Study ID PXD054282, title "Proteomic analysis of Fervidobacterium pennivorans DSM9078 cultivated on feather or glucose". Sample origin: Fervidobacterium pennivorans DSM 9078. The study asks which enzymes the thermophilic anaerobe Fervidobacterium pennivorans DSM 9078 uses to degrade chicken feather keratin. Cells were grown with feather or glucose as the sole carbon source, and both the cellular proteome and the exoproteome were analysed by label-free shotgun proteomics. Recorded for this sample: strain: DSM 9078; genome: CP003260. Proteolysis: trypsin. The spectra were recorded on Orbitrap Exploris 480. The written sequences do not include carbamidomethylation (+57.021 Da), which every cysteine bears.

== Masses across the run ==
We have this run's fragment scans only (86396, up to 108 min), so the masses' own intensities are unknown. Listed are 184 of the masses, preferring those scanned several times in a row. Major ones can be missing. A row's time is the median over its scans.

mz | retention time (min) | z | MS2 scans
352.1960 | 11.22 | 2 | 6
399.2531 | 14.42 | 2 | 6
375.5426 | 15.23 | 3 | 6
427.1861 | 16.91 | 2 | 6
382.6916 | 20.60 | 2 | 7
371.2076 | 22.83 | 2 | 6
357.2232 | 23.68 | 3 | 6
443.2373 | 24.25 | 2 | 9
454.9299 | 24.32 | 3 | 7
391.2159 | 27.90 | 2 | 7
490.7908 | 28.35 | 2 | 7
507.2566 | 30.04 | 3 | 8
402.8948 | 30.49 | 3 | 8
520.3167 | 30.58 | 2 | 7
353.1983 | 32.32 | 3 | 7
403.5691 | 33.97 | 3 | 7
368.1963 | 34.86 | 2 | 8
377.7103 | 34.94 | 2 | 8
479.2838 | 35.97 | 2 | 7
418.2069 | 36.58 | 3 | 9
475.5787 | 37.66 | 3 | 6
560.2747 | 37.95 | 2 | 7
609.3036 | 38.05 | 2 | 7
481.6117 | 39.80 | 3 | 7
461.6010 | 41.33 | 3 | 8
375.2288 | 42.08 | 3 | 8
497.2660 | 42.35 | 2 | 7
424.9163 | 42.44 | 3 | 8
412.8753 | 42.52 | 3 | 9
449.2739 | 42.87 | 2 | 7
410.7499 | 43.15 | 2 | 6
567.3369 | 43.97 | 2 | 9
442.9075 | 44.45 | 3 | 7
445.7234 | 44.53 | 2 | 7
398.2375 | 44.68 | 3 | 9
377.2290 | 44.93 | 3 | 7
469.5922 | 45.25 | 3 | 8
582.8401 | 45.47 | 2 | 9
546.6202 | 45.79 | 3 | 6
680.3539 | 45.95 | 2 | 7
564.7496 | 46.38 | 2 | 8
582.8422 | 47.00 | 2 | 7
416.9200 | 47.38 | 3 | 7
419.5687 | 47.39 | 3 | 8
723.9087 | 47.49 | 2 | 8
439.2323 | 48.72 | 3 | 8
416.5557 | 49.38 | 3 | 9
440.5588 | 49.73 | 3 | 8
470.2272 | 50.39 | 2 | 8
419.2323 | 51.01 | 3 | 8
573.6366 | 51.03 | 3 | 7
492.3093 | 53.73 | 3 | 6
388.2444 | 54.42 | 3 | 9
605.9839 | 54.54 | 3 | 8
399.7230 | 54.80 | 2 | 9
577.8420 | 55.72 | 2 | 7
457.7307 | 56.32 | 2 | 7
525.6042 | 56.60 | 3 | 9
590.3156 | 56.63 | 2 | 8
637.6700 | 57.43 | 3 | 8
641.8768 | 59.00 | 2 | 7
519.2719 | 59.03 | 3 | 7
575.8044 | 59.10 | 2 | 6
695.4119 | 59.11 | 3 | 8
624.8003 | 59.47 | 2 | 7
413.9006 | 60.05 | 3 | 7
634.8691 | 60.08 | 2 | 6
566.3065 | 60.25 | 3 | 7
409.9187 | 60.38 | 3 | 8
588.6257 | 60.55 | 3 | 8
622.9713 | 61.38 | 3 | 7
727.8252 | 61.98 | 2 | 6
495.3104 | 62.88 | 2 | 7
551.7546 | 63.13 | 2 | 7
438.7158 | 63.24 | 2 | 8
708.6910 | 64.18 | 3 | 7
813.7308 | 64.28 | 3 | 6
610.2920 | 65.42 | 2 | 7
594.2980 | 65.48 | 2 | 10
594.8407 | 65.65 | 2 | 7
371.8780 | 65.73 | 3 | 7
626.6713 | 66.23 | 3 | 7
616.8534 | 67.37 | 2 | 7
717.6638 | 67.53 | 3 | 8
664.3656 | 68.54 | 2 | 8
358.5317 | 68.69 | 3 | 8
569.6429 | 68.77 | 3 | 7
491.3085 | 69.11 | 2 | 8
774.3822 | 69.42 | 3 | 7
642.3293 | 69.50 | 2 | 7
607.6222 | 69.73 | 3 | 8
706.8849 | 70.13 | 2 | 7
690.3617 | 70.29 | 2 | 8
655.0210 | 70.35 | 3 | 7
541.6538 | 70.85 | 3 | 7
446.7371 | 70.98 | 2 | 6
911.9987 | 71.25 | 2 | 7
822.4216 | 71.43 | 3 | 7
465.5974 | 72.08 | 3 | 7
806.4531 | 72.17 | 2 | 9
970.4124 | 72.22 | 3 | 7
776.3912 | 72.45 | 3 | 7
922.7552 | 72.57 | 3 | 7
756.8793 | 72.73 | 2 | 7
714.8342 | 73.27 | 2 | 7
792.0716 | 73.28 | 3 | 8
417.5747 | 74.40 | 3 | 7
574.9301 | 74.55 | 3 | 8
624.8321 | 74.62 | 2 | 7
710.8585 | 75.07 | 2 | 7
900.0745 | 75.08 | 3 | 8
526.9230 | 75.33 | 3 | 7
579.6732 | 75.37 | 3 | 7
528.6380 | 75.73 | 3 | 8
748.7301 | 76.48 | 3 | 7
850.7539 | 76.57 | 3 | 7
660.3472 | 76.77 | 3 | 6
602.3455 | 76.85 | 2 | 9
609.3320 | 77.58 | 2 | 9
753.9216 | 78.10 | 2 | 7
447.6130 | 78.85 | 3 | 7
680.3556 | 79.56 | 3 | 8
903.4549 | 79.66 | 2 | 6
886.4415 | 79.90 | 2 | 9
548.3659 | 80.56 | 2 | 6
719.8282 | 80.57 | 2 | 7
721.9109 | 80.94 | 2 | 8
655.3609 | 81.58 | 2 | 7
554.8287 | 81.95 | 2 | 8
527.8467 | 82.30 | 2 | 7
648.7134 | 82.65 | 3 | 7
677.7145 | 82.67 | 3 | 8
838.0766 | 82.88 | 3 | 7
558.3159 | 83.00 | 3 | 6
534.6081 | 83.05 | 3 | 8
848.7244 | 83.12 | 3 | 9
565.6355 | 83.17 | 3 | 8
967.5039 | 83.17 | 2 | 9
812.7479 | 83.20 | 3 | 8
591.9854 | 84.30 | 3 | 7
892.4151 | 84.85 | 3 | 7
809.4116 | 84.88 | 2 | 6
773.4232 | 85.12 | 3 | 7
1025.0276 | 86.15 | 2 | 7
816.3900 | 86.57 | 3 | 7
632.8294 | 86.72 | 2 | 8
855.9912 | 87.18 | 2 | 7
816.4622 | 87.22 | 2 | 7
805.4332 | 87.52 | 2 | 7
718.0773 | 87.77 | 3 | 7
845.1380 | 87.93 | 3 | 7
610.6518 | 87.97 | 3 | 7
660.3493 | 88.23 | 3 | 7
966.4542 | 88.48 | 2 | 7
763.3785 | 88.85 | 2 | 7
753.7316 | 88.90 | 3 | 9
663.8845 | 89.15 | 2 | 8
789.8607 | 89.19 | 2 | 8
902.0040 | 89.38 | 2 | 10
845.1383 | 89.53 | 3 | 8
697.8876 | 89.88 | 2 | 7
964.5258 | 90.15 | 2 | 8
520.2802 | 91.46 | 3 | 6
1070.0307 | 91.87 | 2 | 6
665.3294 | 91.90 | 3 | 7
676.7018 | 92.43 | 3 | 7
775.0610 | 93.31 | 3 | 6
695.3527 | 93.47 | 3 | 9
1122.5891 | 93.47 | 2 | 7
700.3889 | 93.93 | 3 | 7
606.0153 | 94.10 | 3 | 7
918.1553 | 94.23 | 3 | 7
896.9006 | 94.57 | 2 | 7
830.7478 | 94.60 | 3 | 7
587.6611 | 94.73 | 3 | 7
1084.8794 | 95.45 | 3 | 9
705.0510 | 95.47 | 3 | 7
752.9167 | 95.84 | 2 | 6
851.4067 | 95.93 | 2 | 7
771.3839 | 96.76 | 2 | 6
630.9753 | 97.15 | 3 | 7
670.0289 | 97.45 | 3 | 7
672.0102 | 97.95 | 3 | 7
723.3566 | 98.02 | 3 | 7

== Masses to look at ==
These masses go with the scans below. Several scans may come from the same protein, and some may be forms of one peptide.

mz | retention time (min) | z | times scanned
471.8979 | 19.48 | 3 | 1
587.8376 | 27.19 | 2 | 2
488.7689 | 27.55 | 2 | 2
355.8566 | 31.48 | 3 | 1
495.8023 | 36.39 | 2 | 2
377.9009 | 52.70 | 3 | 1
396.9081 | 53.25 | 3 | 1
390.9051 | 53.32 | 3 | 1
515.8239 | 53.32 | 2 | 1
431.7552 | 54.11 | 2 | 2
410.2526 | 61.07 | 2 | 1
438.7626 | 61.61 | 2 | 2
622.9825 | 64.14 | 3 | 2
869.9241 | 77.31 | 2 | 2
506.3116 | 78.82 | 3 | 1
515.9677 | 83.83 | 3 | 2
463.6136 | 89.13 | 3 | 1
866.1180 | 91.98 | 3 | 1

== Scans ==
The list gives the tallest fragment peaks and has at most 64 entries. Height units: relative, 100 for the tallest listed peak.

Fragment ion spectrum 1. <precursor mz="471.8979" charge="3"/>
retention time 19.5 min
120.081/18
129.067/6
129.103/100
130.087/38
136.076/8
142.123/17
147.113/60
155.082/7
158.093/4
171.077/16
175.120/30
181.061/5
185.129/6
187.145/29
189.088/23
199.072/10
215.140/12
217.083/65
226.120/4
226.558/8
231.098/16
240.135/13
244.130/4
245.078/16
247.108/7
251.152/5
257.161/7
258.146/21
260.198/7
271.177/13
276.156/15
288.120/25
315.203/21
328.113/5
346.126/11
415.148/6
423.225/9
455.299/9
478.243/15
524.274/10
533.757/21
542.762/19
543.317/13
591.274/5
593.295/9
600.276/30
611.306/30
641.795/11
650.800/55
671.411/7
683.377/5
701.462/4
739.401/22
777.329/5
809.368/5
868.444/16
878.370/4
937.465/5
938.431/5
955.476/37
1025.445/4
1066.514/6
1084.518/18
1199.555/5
Match: ITDESEKSTFEK
Confidence: high
Identified fragments: 120.08: imm(F), 129.10: y1-H2O, 130.09: y1-NH3, 147.11: y1, 171.08: int(ST-H2O), 187.15: a2, 189.09: int(ST), 199.07: int(TD-H2O), 215.14: b2, 217.08: int(TD), 245.08: int(DE), 258.15: y2-H2O, 276.16: y2, 328.11: int(TDE-H2O), 346.13: int(TDE), 423.23: y3, 478.24: y8++, 524.27: y4, 533.76: y9-H2O++, 542.76: y9++, 591.27: y10-H2O++, 593.30: y5-H2O, 600.28: y10++, 611.31: y5, 641.80: y11-H2O++, 650.80: y11++, 739.40: y6, 868.44: y7, 937.47: y8-H2O, 955.48: y8, 1066.51: y9-H2O, 1084.52: y9, 1199.56: y10

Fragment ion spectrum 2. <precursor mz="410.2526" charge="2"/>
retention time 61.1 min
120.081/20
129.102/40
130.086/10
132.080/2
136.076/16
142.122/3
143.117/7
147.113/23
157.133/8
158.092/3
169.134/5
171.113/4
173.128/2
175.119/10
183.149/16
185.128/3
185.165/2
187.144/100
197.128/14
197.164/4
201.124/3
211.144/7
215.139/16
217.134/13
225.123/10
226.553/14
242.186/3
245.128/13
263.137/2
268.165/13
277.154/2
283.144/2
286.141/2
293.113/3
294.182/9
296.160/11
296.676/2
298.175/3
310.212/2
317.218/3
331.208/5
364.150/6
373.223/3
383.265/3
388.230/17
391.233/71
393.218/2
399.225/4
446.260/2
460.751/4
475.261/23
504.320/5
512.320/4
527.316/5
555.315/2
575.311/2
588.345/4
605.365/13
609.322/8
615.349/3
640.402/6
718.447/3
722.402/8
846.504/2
Match: TLTIPFK
Confidence: high
Identified fragments: 120.08: imm(F), 129.10: y1-H2O, 130.09: y1-NH3, 147.11: y1, 183.15: int(IP-CO), 187.14: a2, 197.13: b2-H2O, 211.14: int(IP), 215.14: b2, 217.13: int(PF-CO), 245.13: int(PF), 277.15: y2-NH3, 294.18: y2, 298.18: b3-H2O, 373.22: y3-H2O, 391.23: y3, 504.32: y4, 605.37: y5, 718.45: y6

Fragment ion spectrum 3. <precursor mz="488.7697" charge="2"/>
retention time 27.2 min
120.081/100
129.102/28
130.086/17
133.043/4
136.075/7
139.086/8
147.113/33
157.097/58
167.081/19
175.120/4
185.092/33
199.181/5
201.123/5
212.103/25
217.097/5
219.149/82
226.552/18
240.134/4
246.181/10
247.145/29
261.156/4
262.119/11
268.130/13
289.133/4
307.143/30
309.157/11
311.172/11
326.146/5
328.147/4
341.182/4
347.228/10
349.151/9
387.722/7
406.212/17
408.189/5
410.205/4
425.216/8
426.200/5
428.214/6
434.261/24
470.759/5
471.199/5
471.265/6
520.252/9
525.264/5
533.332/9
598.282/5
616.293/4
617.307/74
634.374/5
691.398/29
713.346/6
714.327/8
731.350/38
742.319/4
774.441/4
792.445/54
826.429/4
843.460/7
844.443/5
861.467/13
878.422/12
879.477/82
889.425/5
Match: PSTGTVSTVK
Confidence: high
Identified fragments: 129.10: y1-H2O, 130.09: y1-NH3, 147.11: y1, 157.10: a2, 167.08: b2-H2O, 185.09: b2, 201.12: int(TV), 246.18: y2, 268.13: b3-H2O, 347.23: y3, 387.72: y8-H2O++, 426.20: b5-H2O, 434.26: y4, 525.26: b6-H2O, 533.33: y5, 634.37: y6, 691.40: y7, 713.35: b8-H2O, 731.35: b8, 774.44: y8-H2O, 792.45: y8, 861.47: y9-H2O, 879.48: y9

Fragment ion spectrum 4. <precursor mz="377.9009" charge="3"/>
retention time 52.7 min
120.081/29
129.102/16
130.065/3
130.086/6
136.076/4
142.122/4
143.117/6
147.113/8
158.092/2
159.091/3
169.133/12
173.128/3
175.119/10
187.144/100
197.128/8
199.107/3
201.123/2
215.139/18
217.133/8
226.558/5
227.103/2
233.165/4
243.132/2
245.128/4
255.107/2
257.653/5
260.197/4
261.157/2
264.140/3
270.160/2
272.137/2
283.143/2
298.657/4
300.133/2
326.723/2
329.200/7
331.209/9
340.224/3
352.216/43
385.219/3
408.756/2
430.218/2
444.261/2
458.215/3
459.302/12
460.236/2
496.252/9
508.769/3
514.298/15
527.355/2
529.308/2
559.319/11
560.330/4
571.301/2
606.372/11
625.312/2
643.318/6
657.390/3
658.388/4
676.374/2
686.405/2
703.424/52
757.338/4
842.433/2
Relative to scan 2, this peptide measures about 312.19 Da heavier. Recurring here: scan 2's b2. Shifted by that mass: scan 2's y1 to 459.30 (y4 here), y2 to 606.37 (y5 here), y3 to 703.42 (y6 here).
Match: TLTIPFKGVR
Confidence: high
Identified fragments: 120.08: imm(F), 158.09: y1-NH3, 175.12: y1, 187.14: a2, 197.13: b2-H2O, 215.14: b2, 217.13: int(PF-CO), 245.13: int(PF), 331.21: y3, 352.22: y6++, 408.76: y7++, 459.30: y4, 606.37: y5, 703.42: y6

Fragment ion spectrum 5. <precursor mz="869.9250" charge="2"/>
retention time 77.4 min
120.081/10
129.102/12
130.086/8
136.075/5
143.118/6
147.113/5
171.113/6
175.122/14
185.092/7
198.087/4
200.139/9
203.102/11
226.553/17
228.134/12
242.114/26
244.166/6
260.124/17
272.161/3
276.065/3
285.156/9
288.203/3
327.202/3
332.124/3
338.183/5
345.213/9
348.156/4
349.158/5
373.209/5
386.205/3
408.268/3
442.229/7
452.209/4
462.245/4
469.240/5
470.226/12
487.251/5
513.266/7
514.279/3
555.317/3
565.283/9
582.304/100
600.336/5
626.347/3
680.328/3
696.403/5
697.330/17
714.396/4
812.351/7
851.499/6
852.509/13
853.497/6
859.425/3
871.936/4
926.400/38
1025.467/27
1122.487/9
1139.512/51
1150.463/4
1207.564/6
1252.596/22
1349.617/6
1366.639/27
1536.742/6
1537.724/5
Match: TTGLNLNVNDDPFYR
Confidence: high
Identified fragments: 120.08: imm(F), 136.08: imm(Y), 143.12: int(GL-CO), 171.11: int(GL), 175.12: y1, 185.09: b2-H2O, 200.14: int(LN-CO), 203.10: b2, 228.13: int(LN), 242.11: b3-H2O, 260.12: b3, 272.16: int(TGL), 285.16: int(GLN), 327.20: int(LNV), 338.18: y2, 345.21: a4, 373.21: b4, 386.21: int(TGLN), 469.24: b5-H2O, 470.23: b5-NH3, 487.25: b5, 565.28: y4-NH3, 582.30: y4, 600.34: b6, 697.33: y5, 812.35: y6, 926.40: y7, 1025.47: y8, 1122.49: y9-NH3, 1139.51: y9, 1252.60: y10, 1349.62: y11-NH3, 1366.64: y11, 1536.74: y13

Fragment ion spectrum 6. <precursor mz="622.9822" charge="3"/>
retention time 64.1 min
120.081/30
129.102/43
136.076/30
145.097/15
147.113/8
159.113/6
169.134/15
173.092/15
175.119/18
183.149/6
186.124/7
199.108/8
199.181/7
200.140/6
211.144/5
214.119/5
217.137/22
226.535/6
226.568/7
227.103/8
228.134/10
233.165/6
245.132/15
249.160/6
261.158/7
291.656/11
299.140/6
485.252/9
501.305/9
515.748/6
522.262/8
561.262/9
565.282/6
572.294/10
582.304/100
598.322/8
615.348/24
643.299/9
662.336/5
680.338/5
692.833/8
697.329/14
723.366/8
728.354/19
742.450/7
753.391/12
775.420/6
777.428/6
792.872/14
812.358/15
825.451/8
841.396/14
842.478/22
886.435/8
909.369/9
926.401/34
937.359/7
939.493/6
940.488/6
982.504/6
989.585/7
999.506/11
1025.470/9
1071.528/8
Relative to scan 5, the neutral mass is about 128.09 Da heavier. The peaks in common include scan 5's y1, y4, y5, y6, y7 and y8. Moved by the same mass: scan 5's b4 to 501.31 (b5 here), b5 to 615.35 (b6 here).
Match: KTTGLNLNVNDDPFYR
Confidence: high
Identified fragments: 120.08: imm(F), 136.08: imm(Y), 175.12: y1, 186.12: int(NV-CO), 200.14: int(LN-CO), 214.12: int(NV), 228.13: int(LN), 291.66: y4++, 485.25: y3, 501.31: b5, 565.28: y4-NH3, 582.30: y4, 598.32: b6-NH3, 615.35: b6, 697.33: y5, 812.36: y6, 825.45: b8-NH3, 842.48: b8, 909.37: y7-NH3, 926.40: y7, 1025.47: y8

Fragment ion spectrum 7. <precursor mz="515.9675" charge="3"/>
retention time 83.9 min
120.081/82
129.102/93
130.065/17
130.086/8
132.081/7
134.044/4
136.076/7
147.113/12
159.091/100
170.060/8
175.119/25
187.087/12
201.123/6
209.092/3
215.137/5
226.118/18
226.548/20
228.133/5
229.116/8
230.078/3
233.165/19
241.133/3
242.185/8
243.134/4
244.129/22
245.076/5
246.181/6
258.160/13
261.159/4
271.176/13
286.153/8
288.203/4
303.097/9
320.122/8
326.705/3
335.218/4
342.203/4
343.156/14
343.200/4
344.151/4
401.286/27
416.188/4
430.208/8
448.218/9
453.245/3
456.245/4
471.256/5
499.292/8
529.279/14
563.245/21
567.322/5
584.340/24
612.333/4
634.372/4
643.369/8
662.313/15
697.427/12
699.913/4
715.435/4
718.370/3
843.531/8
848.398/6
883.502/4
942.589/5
Match: FLEDVVKNIELVK
Confidence: high
Identified fragments: 120.08: imm(F), 129.10: y1-H2O, 130.09: y1-NH3, 147.11: y1, 233.17: a2, 246.18: y2, 261.16: b2, 342.20: int(ELV), 634.37: y11-H2O++, 643.37: y11++, 697.43: y6-H2O, 699.91: y12++, 715.44: y6, 843.53: y7, 942.59: y8

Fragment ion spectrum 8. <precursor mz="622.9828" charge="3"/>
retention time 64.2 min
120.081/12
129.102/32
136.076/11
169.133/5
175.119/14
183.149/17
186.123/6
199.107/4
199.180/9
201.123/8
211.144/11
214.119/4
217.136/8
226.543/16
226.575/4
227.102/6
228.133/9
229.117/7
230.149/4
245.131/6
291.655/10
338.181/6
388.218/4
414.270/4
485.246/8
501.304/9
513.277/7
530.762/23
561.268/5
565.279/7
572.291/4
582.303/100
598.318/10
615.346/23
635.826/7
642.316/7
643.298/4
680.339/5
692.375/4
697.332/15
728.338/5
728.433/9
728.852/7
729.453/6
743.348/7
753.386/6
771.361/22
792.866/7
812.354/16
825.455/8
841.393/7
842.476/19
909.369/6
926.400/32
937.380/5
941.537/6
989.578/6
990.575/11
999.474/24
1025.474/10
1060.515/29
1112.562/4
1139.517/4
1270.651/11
Same precursor as scan 6 and at about the same time. Recurring here: that scan's y1, y3, y4, y4++, y5, y6, y7 and y8.
Match: KTTGLNLNVNDDPFYR
Confidence: high
Identified fragments: 120.08: imm(F), 136.08: imm(Y), 175.12: y1, 186.12: int(NV-CO), 214.12: int(NV), 228.13: int(LN), 230.15: b2, 245.13: int(PF), 291.66: y4++, 338.18: y2, 388.22: b4, 485.25: y3, 501.30: b5, 565.28: y4-NH3, 582.30: y4, 598.32: b6-NH3, 615.35: b6, 697.33: y5, 728.43: b7, 812.35: y6, 825.46: b8-NH3, 842.48: b8, 909.37: y7-NH3, 926.40: y7, 941.54: b9, 1025.47: y8, 1139.52: y9

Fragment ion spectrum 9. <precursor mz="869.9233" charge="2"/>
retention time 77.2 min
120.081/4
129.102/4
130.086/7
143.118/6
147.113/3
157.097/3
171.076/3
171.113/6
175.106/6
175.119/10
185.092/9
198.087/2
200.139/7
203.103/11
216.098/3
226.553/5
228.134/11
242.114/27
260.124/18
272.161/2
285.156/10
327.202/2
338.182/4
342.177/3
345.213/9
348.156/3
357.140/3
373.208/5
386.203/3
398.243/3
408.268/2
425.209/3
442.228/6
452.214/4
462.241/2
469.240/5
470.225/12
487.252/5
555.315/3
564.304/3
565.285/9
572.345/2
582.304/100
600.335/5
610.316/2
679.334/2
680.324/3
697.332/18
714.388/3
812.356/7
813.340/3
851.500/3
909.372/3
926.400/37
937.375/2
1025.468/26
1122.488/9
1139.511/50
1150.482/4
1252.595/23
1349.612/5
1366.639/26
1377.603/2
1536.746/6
The same precursor as scan 5 and at about the same time. Shared peaks include scan 5's y5, y6, y7, y8, y9, y10, y11 and y13.
Match: TTGLNLNVNDDPFYR
Confidence: high
Identified fragments: 120.08: imm(F), 143.12: int(GL-CO), 171.11: int(GL), 175.11: a2, 175.12: y1, 185.09: b2-H2O, 200.14: int(LN-CO), 203.10: b2, 228.13: int(LN), 242.11: b3-H2O, 260.12: b3, 272.16: int(TGL), 285.16: int(GLN), 327.20: int(LNV), 338.18: y2, 342.18: int(NLN), 345.21: a4, 373.21: b4, 386.20: int(TGLN), 469.24: b5-H2O, 470.23: b5-NH3, 487.25: b5, 582.30: y4, 600.34: b6, 697.33: y5, 812.36: y6, 909.37: y7-NH3, 926.40: y7, 1025.47: y8, 1122.49: y9-NH3, 1139.51: y9, 1252.60: y10, 1349.61: y11-NH3, 1366.64: y11, 1536.75: y13

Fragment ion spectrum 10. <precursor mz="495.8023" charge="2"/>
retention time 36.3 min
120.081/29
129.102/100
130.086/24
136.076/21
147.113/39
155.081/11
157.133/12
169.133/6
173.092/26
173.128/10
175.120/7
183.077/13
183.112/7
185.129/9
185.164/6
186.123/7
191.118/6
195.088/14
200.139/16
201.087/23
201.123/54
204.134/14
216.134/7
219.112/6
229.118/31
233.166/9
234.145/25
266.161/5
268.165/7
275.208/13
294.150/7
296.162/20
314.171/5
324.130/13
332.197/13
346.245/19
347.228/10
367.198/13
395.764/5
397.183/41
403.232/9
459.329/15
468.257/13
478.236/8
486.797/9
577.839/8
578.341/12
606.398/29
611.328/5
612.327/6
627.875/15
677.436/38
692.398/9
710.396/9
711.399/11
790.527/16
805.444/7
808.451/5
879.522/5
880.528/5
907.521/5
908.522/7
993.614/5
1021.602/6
Match: EALAFIAKK
Confidence: high
Identified fragments: 120.08: imm(F), 129.10: y1-H2O, 130.09: y1-NH3, 147.11: y1, 173.09: a2, 183.08: b2-H2O, 201.09: b2, 275.21: y2, 296.16: b3-H2O, 314.17: b3, 332.20: int(LAF), 346.25: y3, 367.20: b4-H2O, 395.76: y7++, 403.23: int(ALAF), 459.33: y4, 486.80: parent-H2O++, 606.40: y5, 677.44: y6

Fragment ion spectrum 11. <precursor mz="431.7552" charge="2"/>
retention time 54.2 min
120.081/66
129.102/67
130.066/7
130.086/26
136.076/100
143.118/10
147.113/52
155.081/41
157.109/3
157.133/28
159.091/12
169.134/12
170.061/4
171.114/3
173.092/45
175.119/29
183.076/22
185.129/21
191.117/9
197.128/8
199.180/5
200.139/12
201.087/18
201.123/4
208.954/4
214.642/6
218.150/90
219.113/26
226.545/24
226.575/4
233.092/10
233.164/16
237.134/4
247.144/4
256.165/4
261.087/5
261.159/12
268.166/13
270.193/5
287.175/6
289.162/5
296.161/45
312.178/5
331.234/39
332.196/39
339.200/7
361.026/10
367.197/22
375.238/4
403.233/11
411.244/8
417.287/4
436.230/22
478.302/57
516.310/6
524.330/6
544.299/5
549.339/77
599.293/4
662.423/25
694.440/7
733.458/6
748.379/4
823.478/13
Against scan 10, this peptide measures about 128.09 Da lighter. Shared peaks include that scan's b2 and y1. Shifted by that mass: scan 10's y3 to 218.15 (y2 here), y4 to 331.23 (y3 here), y5 to 478.30 (y4 here), y6 to 549.34 (y5 here).
Match: EALAFIAK
Confidence: high
Identified fragments: 120.08: imm(F), 129.10: y1-H2O, 130.09: y1-NH3, 147.11: y1, 157.13: int(AL-CO), 173.09: a2, 183.08: b2-H2O, 185.13: int(AL), 191.12: int(AF-CO), 200.14: y2-H2O, 201.09: b2, 201.12: y2-NH3, 218.15: y2, 219.11: int(AF), 233.16: int(FI-CO), 256.17: int(ALA), 261.16: int(FI), 296.16: b3-H2O, 331.23: y3, 332.20: int(LAF), 367.20: b4-H2O, 403.23: int(ALAF), 478.30: y4, 549.34: y5, 662.42: y6, 733.46: y7

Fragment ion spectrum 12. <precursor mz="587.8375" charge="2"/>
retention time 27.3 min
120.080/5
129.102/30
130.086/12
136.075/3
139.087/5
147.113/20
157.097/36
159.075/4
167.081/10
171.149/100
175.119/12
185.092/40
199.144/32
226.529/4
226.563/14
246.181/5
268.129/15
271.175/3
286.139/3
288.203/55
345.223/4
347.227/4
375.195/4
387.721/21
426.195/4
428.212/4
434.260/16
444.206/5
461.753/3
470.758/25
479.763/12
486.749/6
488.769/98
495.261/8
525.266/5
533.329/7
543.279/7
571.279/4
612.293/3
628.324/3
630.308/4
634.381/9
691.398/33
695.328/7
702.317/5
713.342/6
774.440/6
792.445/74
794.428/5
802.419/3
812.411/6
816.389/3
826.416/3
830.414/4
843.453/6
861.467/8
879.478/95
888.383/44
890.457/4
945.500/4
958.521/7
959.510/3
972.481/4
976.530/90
Relative to scan 3, this peptide measures about 198.14 Da heavier. The peaks in common include scan 3's y2, y3, y4, y5, y6, y7, y8 and y9.
Match: VVPSTGTVSTVK
Confidence: high
Identified fragments: 129.10: y1-H2O, 130.09: y1-NH3, 147.11: y1, 157.10: int(PS-CO), 159.08: int(TG), 167.08: int(PS-H2O), 171.15: a2, 185.09: int(PS), 199.14: b2, 246.18: y2, 268.13: int(PST-H2O), 286.14: int(PST), 347.23: y3, 387.72: y8-H2O++, 434.26: y4, 444.21: int(PSTGT), 479.76: y10-H2O++, 488.77: y10++, 533.33: y5, 543.28: int(PSTGTV), 634.38: y6, 691.40: y7, 774.44: y8-H2O, 792.45: y8, 861.47: y9-H2O, 879.48: y9, 958.52: y10-H2O, 959.51: y10-NH3, 976.53: y10

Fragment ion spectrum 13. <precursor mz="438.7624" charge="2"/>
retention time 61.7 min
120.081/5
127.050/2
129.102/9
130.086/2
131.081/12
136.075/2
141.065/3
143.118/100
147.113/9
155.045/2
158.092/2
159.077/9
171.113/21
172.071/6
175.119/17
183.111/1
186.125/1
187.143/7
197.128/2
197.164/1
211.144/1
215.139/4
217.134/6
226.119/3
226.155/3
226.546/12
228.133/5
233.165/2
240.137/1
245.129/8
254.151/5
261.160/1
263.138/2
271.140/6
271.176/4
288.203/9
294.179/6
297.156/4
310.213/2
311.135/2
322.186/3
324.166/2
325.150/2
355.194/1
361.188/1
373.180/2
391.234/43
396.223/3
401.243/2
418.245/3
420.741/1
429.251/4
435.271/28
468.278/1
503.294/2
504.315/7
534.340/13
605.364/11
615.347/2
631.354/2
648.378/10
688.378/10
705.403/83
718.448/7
Compared with scan 2, this peptide measures about 57.02 Da heavier. Shared peaks include scan 2's y1, y2, y3, y4, y5 and y6.
Match: GTLTIPFK
Confidence: high
Identified fragments: 120.08: imm(F), 129.10: y1-H2O, 130.09: y1-NH3, 131.08: a2, 141.07: b2-H2O, 147.11: y1, 159.08: b2, 254.15: b3-H2O, 294.18: y2, 355.19: b4-H2O, 391.23: y3, 401.24: y7-H2O++, 468.28: b5-H2O, 504.32: y4, 605.36: y5, 718.45: y6
Another precursor seems to contribute: GLGNVFLR, charge 2, m/z 438.26; its peaks: 171.11: b2, 175.12: y1, 228.13: b3, 288.20: y2, 435.27: y3, 534.34: y4, 648.38: y5, 705.40: y6

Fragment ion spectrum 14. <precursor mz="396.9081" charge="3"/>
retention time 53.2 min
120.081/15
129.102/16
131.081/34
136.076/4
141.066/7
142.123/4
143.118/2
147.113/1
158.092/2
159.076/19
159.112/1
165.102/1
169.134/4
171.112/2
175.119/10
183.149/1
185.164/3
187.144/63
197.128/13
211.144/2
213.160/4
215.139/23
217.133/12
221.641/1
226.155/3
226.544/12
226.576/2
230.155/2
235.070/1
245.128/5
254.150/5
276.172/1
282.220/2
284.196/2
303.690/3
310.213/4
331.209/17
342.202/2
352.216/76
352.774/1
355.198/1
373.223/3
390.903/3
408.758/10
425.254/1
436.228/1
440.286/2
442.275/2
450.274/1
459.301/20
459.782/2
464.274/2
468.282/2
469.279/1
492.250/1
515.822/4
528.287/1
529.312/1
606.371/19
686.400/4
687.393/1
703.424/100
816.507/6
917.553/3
Compared with scan 4, the neutral mass is about 57.02 Da heavier. The peaks in common include that scan's y1, y3, y4, y5, y6, y6++ and y7++.
Match: GTLTIPFKGVR
Confidence: high
Identified fragments: 120.08: imm(F), 131.08: a2, 141.07: b2-H2O, 158.09: y1-NH3, 159.08: b2, 175.12: y1, 183.15: int(IP-CO), 187.14: int(TL-CO), 197.13: int(TL-H2O), 211.14: int(IP), 215.14: int(TL), 217.13: int(PF-CO), 221.64: y4-NH3++, 230.16: y4++, 245.13: int(PF), 254.15: b3-H2O, 276.17: int(FK), 303.69: y5++, 331.21: y3, 352.22: y6++, 355.20: b4-H2O, 373.22: int(PFK), 390.90: parent-H2O+++, 408.76: y7++, 442.28: y4-NH3, 450.27: y8-H2O++, 459.30: y4, 468.28: b5-H2O, 515.82: y9++, 529.31: int(PFKGV), 606.37: y5, 686.40: y6-NH3, 703.42: y6, 816.51: y7, 917.55: y8

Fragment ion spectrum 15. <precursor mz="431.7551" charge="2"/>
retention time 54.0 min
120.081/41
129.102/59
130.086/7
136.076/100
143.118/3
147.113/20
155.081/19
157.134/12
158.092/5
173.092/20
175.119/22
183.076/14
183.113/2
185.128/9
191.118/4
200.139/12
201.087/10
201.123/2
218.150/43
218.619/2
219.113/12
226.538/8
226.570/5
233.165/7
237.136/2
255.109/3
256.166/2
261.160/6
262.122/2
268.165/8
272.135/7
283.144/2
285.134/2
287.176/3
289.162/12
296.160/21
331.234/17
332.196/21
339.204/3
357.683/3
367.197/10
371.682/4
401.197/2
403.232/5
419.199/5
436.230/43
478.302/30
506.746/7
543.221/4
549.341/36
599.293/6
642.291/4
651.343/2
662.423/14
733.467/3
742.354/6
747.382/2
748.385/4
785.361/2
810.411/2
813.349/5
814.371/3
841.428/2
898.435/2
Same precursor as scan 11 and at about the same time. The peaks in common include that scan's b2, y1, y2, y3, y4, y5, y6 and y7.
Match: EALAFIAK
Confidence: high
Identified fragments: 120.08: imm(F), 129.10: y1-H2O, 130.09: y1-NH3, 147.11: y1, 173.09: a2, 183.08: b2-H2O, 200.14: y2-H2O, 201.09: b2, 201.12: y2-NH3, 218.15: y2, 256.17: int(ALA), 296.16: b3-H2O, 331.23: y3, 332.20: int(LAF), 367.20: b4-H2O, 403.23: int(ALAF), 478.30: y4, 549.34: y5, 662.42: y6, 733.47: y7

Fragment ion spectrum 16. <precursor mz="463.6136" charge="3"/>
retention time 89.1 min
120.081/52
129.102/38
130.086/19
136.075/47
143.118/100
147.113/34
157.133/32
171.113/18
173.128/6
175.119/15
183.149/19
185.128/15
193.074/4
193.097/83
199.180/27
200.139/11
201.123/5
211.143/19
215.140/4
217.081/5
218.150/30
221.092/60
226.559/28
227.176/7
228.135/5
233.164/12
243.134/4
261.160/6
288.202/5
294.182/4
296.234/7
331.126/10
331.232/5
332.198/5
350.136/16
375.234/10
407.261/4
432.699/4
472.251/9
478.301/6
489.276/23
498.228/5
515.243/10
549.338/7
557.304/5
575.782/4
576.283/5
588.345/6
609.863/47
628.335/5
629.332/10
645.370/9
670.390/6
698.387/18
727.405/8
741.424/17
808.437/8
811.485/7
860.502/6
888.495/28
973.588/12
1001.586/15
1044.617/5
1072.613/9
Compared with scan 11, this peptide measures about 526.32 Da heavier. Recurring here: that scan's y1, y2, y3, y4 and y5. Moved by the same mass: that scan's b2 to 727.41 (b7 here).
Match: GLSLREALAFIAK
Confidence: high
Identified fragments: 120.08: imm(F), 129.10: y1-H2O, 130.09: y1-NH3, 143.12: a2, 147.11: y1, 171.11: b2, 200.14: y2-H2O, 201.12: y2-NH3, 218.15: y2, 331.23: y3, 332.20: int(LAF), 478.30: y4, 549.34: y5, 609.86: y11++, 727.41: b7

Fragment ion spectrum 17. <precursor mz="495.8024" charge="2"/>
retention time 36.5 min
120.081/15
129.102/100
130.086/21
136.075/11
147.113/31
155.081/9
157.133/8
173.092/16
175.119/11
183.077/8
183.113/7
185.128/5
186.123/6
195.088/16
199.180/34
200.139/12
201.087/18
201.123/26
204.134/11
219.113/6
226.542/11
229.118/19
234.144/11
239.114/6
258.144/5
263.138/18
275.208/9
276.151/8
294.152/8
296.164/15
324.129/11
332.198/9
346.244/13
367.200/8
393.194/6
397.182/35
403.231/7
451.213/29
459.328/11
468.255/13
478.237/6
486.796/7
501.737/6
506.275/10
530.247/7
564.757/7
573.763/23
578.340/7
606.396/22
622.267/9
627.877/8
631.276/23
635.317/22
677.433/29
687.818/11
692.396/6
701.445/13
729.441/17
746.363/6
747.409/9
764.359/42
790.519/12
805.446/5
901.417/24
Same precursor as scan 10 and at about the same time. The peaks in common include scan 10's b2, y1, y2, y3, y4, y5 and y6.
Match: EALAFIAKK
Confidence: high
Identified fragments: 120.08: imm(F), 129.10: y1-H2O, 130.09: y1-NH3, 147.11: y1, 173.09: a2, 183.08: b2-H2O, 201.09: b2, 275.21: y2, 332.20: int(LAF), 346.24: y3, 367.20: b4-H2O, 403.23: int(ALAF), 459.33: y4, 486.80: parent-H2O++, 606.40: y5, 677.43: y6, 790.52: y7
Another precursor seems to contribute: ILDSGTHEELMSR, charge 3, m/z 496.58; its peaks: 175.12: y1, 393.19: y3, 506.28: y4, 635.32: y5, 764.36: y6, 901.42: y7

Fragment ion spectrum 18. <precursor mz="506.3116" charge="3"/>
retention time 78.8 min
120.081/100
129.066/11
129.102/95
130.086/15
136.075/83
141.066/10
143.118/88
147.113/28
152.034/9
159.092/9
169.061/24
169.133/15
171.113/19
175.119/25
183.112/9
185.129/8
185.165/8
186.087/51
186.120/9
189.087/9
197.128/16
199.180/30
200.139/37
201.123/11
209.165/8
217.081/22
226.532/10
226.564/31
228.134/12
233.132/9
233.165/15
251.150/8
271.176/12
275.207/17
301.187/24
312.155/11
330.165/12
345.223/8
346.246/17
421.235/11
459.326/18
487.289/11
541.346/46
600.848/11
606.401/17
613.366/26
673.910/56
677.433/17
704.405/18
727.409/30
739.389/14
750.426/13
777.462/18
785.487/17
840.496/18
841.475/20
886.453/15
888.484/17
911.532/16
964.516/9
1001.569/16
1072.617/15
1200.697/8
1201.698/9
Against scan 16, this peptide measures about 128.09 Da heavier. Shared peaks include scan 16's b2, b7 and y1. Shifted by that mass, divided by the ion's charge: that scan's y2 to 346.25 (y3 here), y3 to 459.33 (y4 here), y4 to 606.40 (y5 here), y5 to 677.43 (y6 here), y11++ to 673.91 (y12++ here).
Match: GLSLREALAFIAKK
Confidence: high
Identified fragments: 120.08: imm(F), 129.10: y1-H2O, 130.09: y1-NH3, 143.12: a2, 147.11: y1, 171.11: b2, 275.21: y2, 346.25: y3, 459.33: y4, 487.29: y9-NH3++, 606.40: y5, 673.91: y12++, 677.43: y6, 727.41: b7, 840.50: b8, 911.53: b9

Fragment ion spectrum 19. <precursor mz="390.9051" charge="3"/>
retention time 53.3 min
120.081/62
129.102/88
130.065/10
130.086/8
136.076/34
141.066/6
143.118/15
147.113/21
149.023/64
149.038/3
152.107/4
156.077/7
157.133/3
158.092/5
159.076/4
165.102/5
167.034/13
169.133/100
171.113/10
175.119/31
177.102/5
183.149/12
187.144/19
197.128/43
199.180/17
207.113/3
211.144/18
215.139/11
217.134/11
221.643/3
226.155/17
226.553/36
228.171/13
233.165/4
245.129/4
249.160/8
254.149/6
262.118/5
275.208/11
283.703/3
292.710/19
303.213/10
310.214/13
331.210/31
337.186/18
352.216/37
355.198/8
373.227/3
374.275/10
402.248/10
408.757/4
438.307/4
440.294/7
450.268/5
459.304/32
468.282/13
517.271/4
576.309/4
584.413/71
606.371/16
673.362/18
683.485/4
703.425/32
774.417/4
Against scan 14, the neutral mass is about 18.01 Da lighter. Recurring here: that scan's b2, y1, y3, y4, y5, y6, y6++ and y7++.
Match: GTLT(-18.01)IPFKGVR
Confidence: fairly high
Other possibilities: GT(-18.01)LTIPFKGVR - very low
Too few site-determining ions to place the modification firmly.
Identified fragments (first sequence): 120.08: imm(F), 141.07: b2-H2O, 158.09: y1-NH3, 159.08: b2, 175.12: y1, 221.64: y4-NH3++, 254.15: b3-H2O, 310.21: int(LT(-18.01)I), 331.21: y3, 337.19: b4-H2O, 352.22: y6++, 355.20: b4, 408.76: y7++, 459.30: y4, 468.28: b5, 606.37: y5, 703.43: y6

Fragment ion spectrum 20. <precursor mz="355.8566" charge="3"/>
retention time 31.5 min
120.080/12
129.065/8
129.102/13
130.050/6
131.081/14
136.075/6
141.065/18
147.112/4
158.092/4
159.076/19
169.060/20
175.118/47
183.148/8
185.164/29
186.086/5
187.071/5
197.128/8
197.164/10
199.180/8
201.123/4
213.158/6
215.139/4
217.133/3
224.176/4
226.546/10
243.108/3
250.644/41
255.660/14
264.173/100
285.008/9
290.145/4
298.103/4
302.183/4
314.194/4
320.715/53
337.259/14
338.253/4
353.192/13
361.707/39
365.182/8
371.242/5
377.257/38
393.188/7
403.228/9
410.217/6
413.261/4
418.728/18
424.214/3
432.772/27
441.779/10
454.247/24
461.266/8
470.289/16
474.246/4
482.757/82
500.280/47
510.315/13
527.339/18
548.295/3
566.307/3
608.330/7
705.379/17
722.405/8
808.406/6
Match: TGANPFFRR
Confidence: high
Identified fragments: 120.08: imm(F), 131.08: a2, 141.07: b2-H2O, 158.09: y1-NH3, 159.08: b2, 175.12: y1, 243.11: int(GAN), 314.19: y2-NH3, 353.19: y5-NH3++, 361.71: y5++, 410.22: y6-NH3++, 418.73: y6++, 454.25: y7++, 474.25: y8-NH3++, 482.76: y8++, 548.30: int(PFFR), 608.33: y4-NH3, 705.38: y5-NH3, 722.41: y5

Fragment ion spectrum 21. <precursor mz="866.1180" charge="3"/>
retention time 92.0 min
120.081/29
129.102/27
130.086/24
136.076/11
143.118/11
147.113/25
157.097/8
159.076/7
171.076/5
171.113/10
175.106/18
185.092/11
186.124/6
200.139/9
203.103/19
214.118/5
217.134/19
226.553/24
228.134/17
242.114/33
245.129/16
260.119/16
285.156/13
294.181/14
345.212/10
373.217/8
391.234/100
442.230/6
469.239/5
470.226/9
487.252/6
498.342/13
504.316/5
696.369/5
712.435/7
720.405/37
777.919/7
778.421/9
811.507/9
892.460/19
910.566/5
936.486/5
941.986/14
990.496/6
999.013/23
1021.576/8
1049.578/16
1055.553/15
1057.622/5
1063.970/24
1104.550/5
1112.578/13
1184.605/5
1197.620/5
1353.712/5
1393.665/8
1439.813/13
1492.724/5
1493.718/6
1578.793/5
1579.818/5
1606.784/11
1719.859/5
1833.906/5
Against scan 5, this peptide measures about 857.50 Da heavier. Shared peaks include that scan's b2 and b5. Moved by the same mass: scan 5's y4 to 1439.81 (y12 here).
Match: TTGLNLNVNDDPFYRGTLTIPFK
Confidence: high
Identified fragments: 120.08: imm(F), 129.10: y1-H2O, 130.09: y1-NH3, 136.08: imm(Y), 143.12: int(GL-CO), 147.11: y1, 159.08: int(TG), 171.11: int(GL), 175.11: a2, 185.09: b2-H2O, 186.12: int(NV-CO), 200.14: int(LN-CO), 203.10: b2, 214.12: int(NV), 217.13: int(PF-CO), 228.13: int(LN), 242.11: b3-H2O, 245.13: int(PF), 285.16: int(GLN), 294.18: y2, 391.23: y3, 469.24: b5-H2O, 470.23: b5-NH3, 487.25: b5, 504.32: y4, 696.37: b7-H2O, 720.41: y12++, 777.92: y13++, 778.42: y13++ M+1, 892.46: y15++, 941.99: y16++, 990.50: y17-NH3++, 999.01: y17++, 1055.55: y18++, 1112.58: y19++, 1197.62: y21++, 1439.81: y12

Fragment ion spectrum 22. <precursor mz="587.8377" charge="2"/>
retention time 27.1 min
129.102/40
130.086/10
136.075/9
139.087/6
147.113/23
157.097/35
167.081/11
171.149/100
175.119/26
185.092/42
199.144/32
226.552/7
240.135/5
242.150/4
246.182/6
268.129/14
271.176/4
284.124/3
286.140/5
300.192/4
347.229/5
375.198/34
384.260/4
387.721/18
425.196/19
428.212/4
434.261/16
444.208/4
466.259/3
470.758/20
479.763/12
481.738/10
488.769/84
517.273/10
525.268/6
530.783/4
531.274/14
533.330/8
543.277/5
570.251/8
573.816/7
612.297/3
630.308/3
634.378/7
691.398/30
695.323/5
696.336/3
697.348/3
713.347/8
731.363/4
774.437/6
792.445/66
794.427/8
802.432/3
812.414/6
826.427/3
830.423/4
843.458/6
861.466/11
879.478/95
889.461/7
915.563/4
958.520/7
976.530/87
Same precursor as scan 12 and at about the same time. Recurring here: scan 12's y4, y5, y6, y7, y8, y9, y10 and y10++.
Match: VVPSTGTVSTVK
Confidence: high
Identified fragments: 129.10: y1-H2O, 130.09: y1-NH3, 147.11: y1, 157.10: int(PS-CO), 167.08: int(PS-H2O), 171.15: a2, 185.09: int(PS), 199.14: b2, 246.18: y2, 268.13: int(PST-H2O), 286.14: int(PST), 347.23: y3, 387.72: y8-H2O++, 434.26: y4, 444.21: int(PSTGT), 479.76: y10-H2O++, 488.77: y10++, 533.33: y5, 543.28: int(PSTGTV), 634.38: y6, 691.40: y7, 774.44: y8-H2O, 792.45: y8, 861.47: y9-H2O, 879.48: y9, 958.52: y10-H2O, 976.53: y10

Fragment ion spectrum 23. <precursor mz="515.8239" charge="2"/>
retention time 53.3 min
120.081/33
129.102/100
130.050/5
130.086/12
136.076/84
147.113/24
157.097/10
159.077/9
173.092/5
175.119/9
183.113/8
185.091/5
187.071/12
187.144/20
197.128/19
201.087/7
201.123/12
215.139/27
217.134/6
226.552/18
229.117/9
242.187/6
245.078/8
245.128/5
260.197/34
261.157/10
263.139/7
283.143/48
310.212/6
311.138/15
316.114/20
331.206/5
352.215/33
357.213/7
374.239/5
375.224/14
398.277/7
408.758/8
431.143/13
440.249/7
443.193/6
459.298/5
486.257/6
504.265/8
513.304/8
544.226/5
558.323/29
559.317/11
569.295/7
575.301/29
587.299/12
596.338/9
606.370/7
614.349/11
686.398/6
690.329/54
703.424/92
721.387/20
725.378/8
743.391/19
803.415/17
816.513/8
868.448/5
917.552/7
Relative to scan 4, the neutral mass is about 101.05 Da lighter. Shared peaks include that scan's y1, y3, y4, y5, y6, y6++ and y7++.
Match: LTIPFKGVR
Confidence: high
Identified fragments: 120.08: imm(F), 175.12: y1, 187.14: a2, 197.13: b2-H2O, 215.14: b2, 310.21: b3-H2O, 331.21: y3, 352.22: y6++, 408.76: y7++, 459.30: y4, 606.37: y5, 686.40: y6-NH3, 703.42: y6, 816.51: y7, 917.55: y8

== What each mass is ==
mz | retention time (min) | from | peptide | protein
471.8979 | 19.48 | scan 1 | ITDESEKSTFEK | Carbohydrate ABC transporter membrane protein 2, CUT1 family (H9UA03)
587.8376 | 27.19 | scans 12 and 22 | VVPSTGTVSTVK | Carbohydrate ABC transporter membrane protein 2, CUT1 family (H9UA03)
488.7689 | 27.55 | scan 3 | PSTGTVSTVK | Carbohydrate ABC transporter membrane protein 2, CUT1 family (H9UA03)
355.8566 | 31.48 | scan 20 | TGANPFFRR | Carbohydrate ABC transporter membrane protein 2, CUT1 family (H9UA03)
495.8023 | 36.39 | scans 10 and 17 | EALAFIAKK | Carbohydrate ABC transporter membrane protein 2, CUT1 family (H9UA03)
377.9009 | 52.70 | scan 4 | TLTIPFKGVR | Carbohydrate ABC transporter membrane protein 2, CUT1 family (H9UA03)
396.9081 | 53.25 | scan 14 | GTLTIPFKGVR | Carbohydrate ABC transporter membrane protein 2, CUT1 family (H9UA03)
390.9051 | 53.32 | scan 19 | GTLT(-18.01)IPFKGVR (site uncertain) | Carbohydrate ABC transporter membrane protein 2, CUT1 family (H9UA03)
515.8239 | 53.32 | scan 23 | LTIPFKGVR | Carbohydrate ABC transporter membrane protein 2, CUT1 family (H9UA03)
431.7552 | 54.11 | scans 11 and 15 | EALAFIAK | Carbohydrate ABC transporter membrane protein 2, CUT1 family (H9UA03)
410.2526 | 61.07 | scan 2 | TLTIPFK | Carbohydrate ABC transporter membrane protein 2, CUT1 family (H9UA03)
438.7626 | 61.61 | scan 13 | GTLTIPFK | Carbohydrate ABC transporter membrane protein 2, CUT1 family (H9UA03)
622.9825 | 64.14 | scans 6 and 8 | KTTGLNLNVNDDPFYR | Carbohydrate ABC transporter membrane protein 2, CUT1 family (H9UA03)
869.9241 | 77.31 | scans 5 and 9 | TTGLNLNVNDDPFYR | Carbohydrate ABC transporter membrane protein 2, CUT1 family (H9UA03)
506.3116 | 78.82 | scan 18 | GLSLREALAFIAKK | Carbohydrate ABC transporter membrane protein 2, CUT1 family (H9UA03)
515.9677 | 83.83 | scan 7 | FLEDVVKNIELVK | Carbohydrate ABC transporter membrane protein 2, CUT1 family (H9UA03)
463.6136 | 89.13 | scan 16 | GLSLREALAFIAK | Carbohydrate ABC transporter membrane protein 2, CUT1 family (H9UA03)
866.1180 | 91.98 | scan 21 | TTGLNLNVNDDPFYRGTLTIPFK | Carbohydrate ABC transporter membrane protein 2, CUT1 family (H9UA03)

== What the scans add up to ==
- Scans 1, 2, 3, 4, 5, 6, 7, 8, 9, 10, 11, 12, 13, 14, 15, 16, 17, 18, 19, 20, 21, 22 and 23: 17 peptides of Carbohydrate ABC transporter membrane protein 2, CUT1 family (Ferpe_0195, H9UA03). These scans cover residues 58-109, 152-160 and 189-213 of its 719 residues.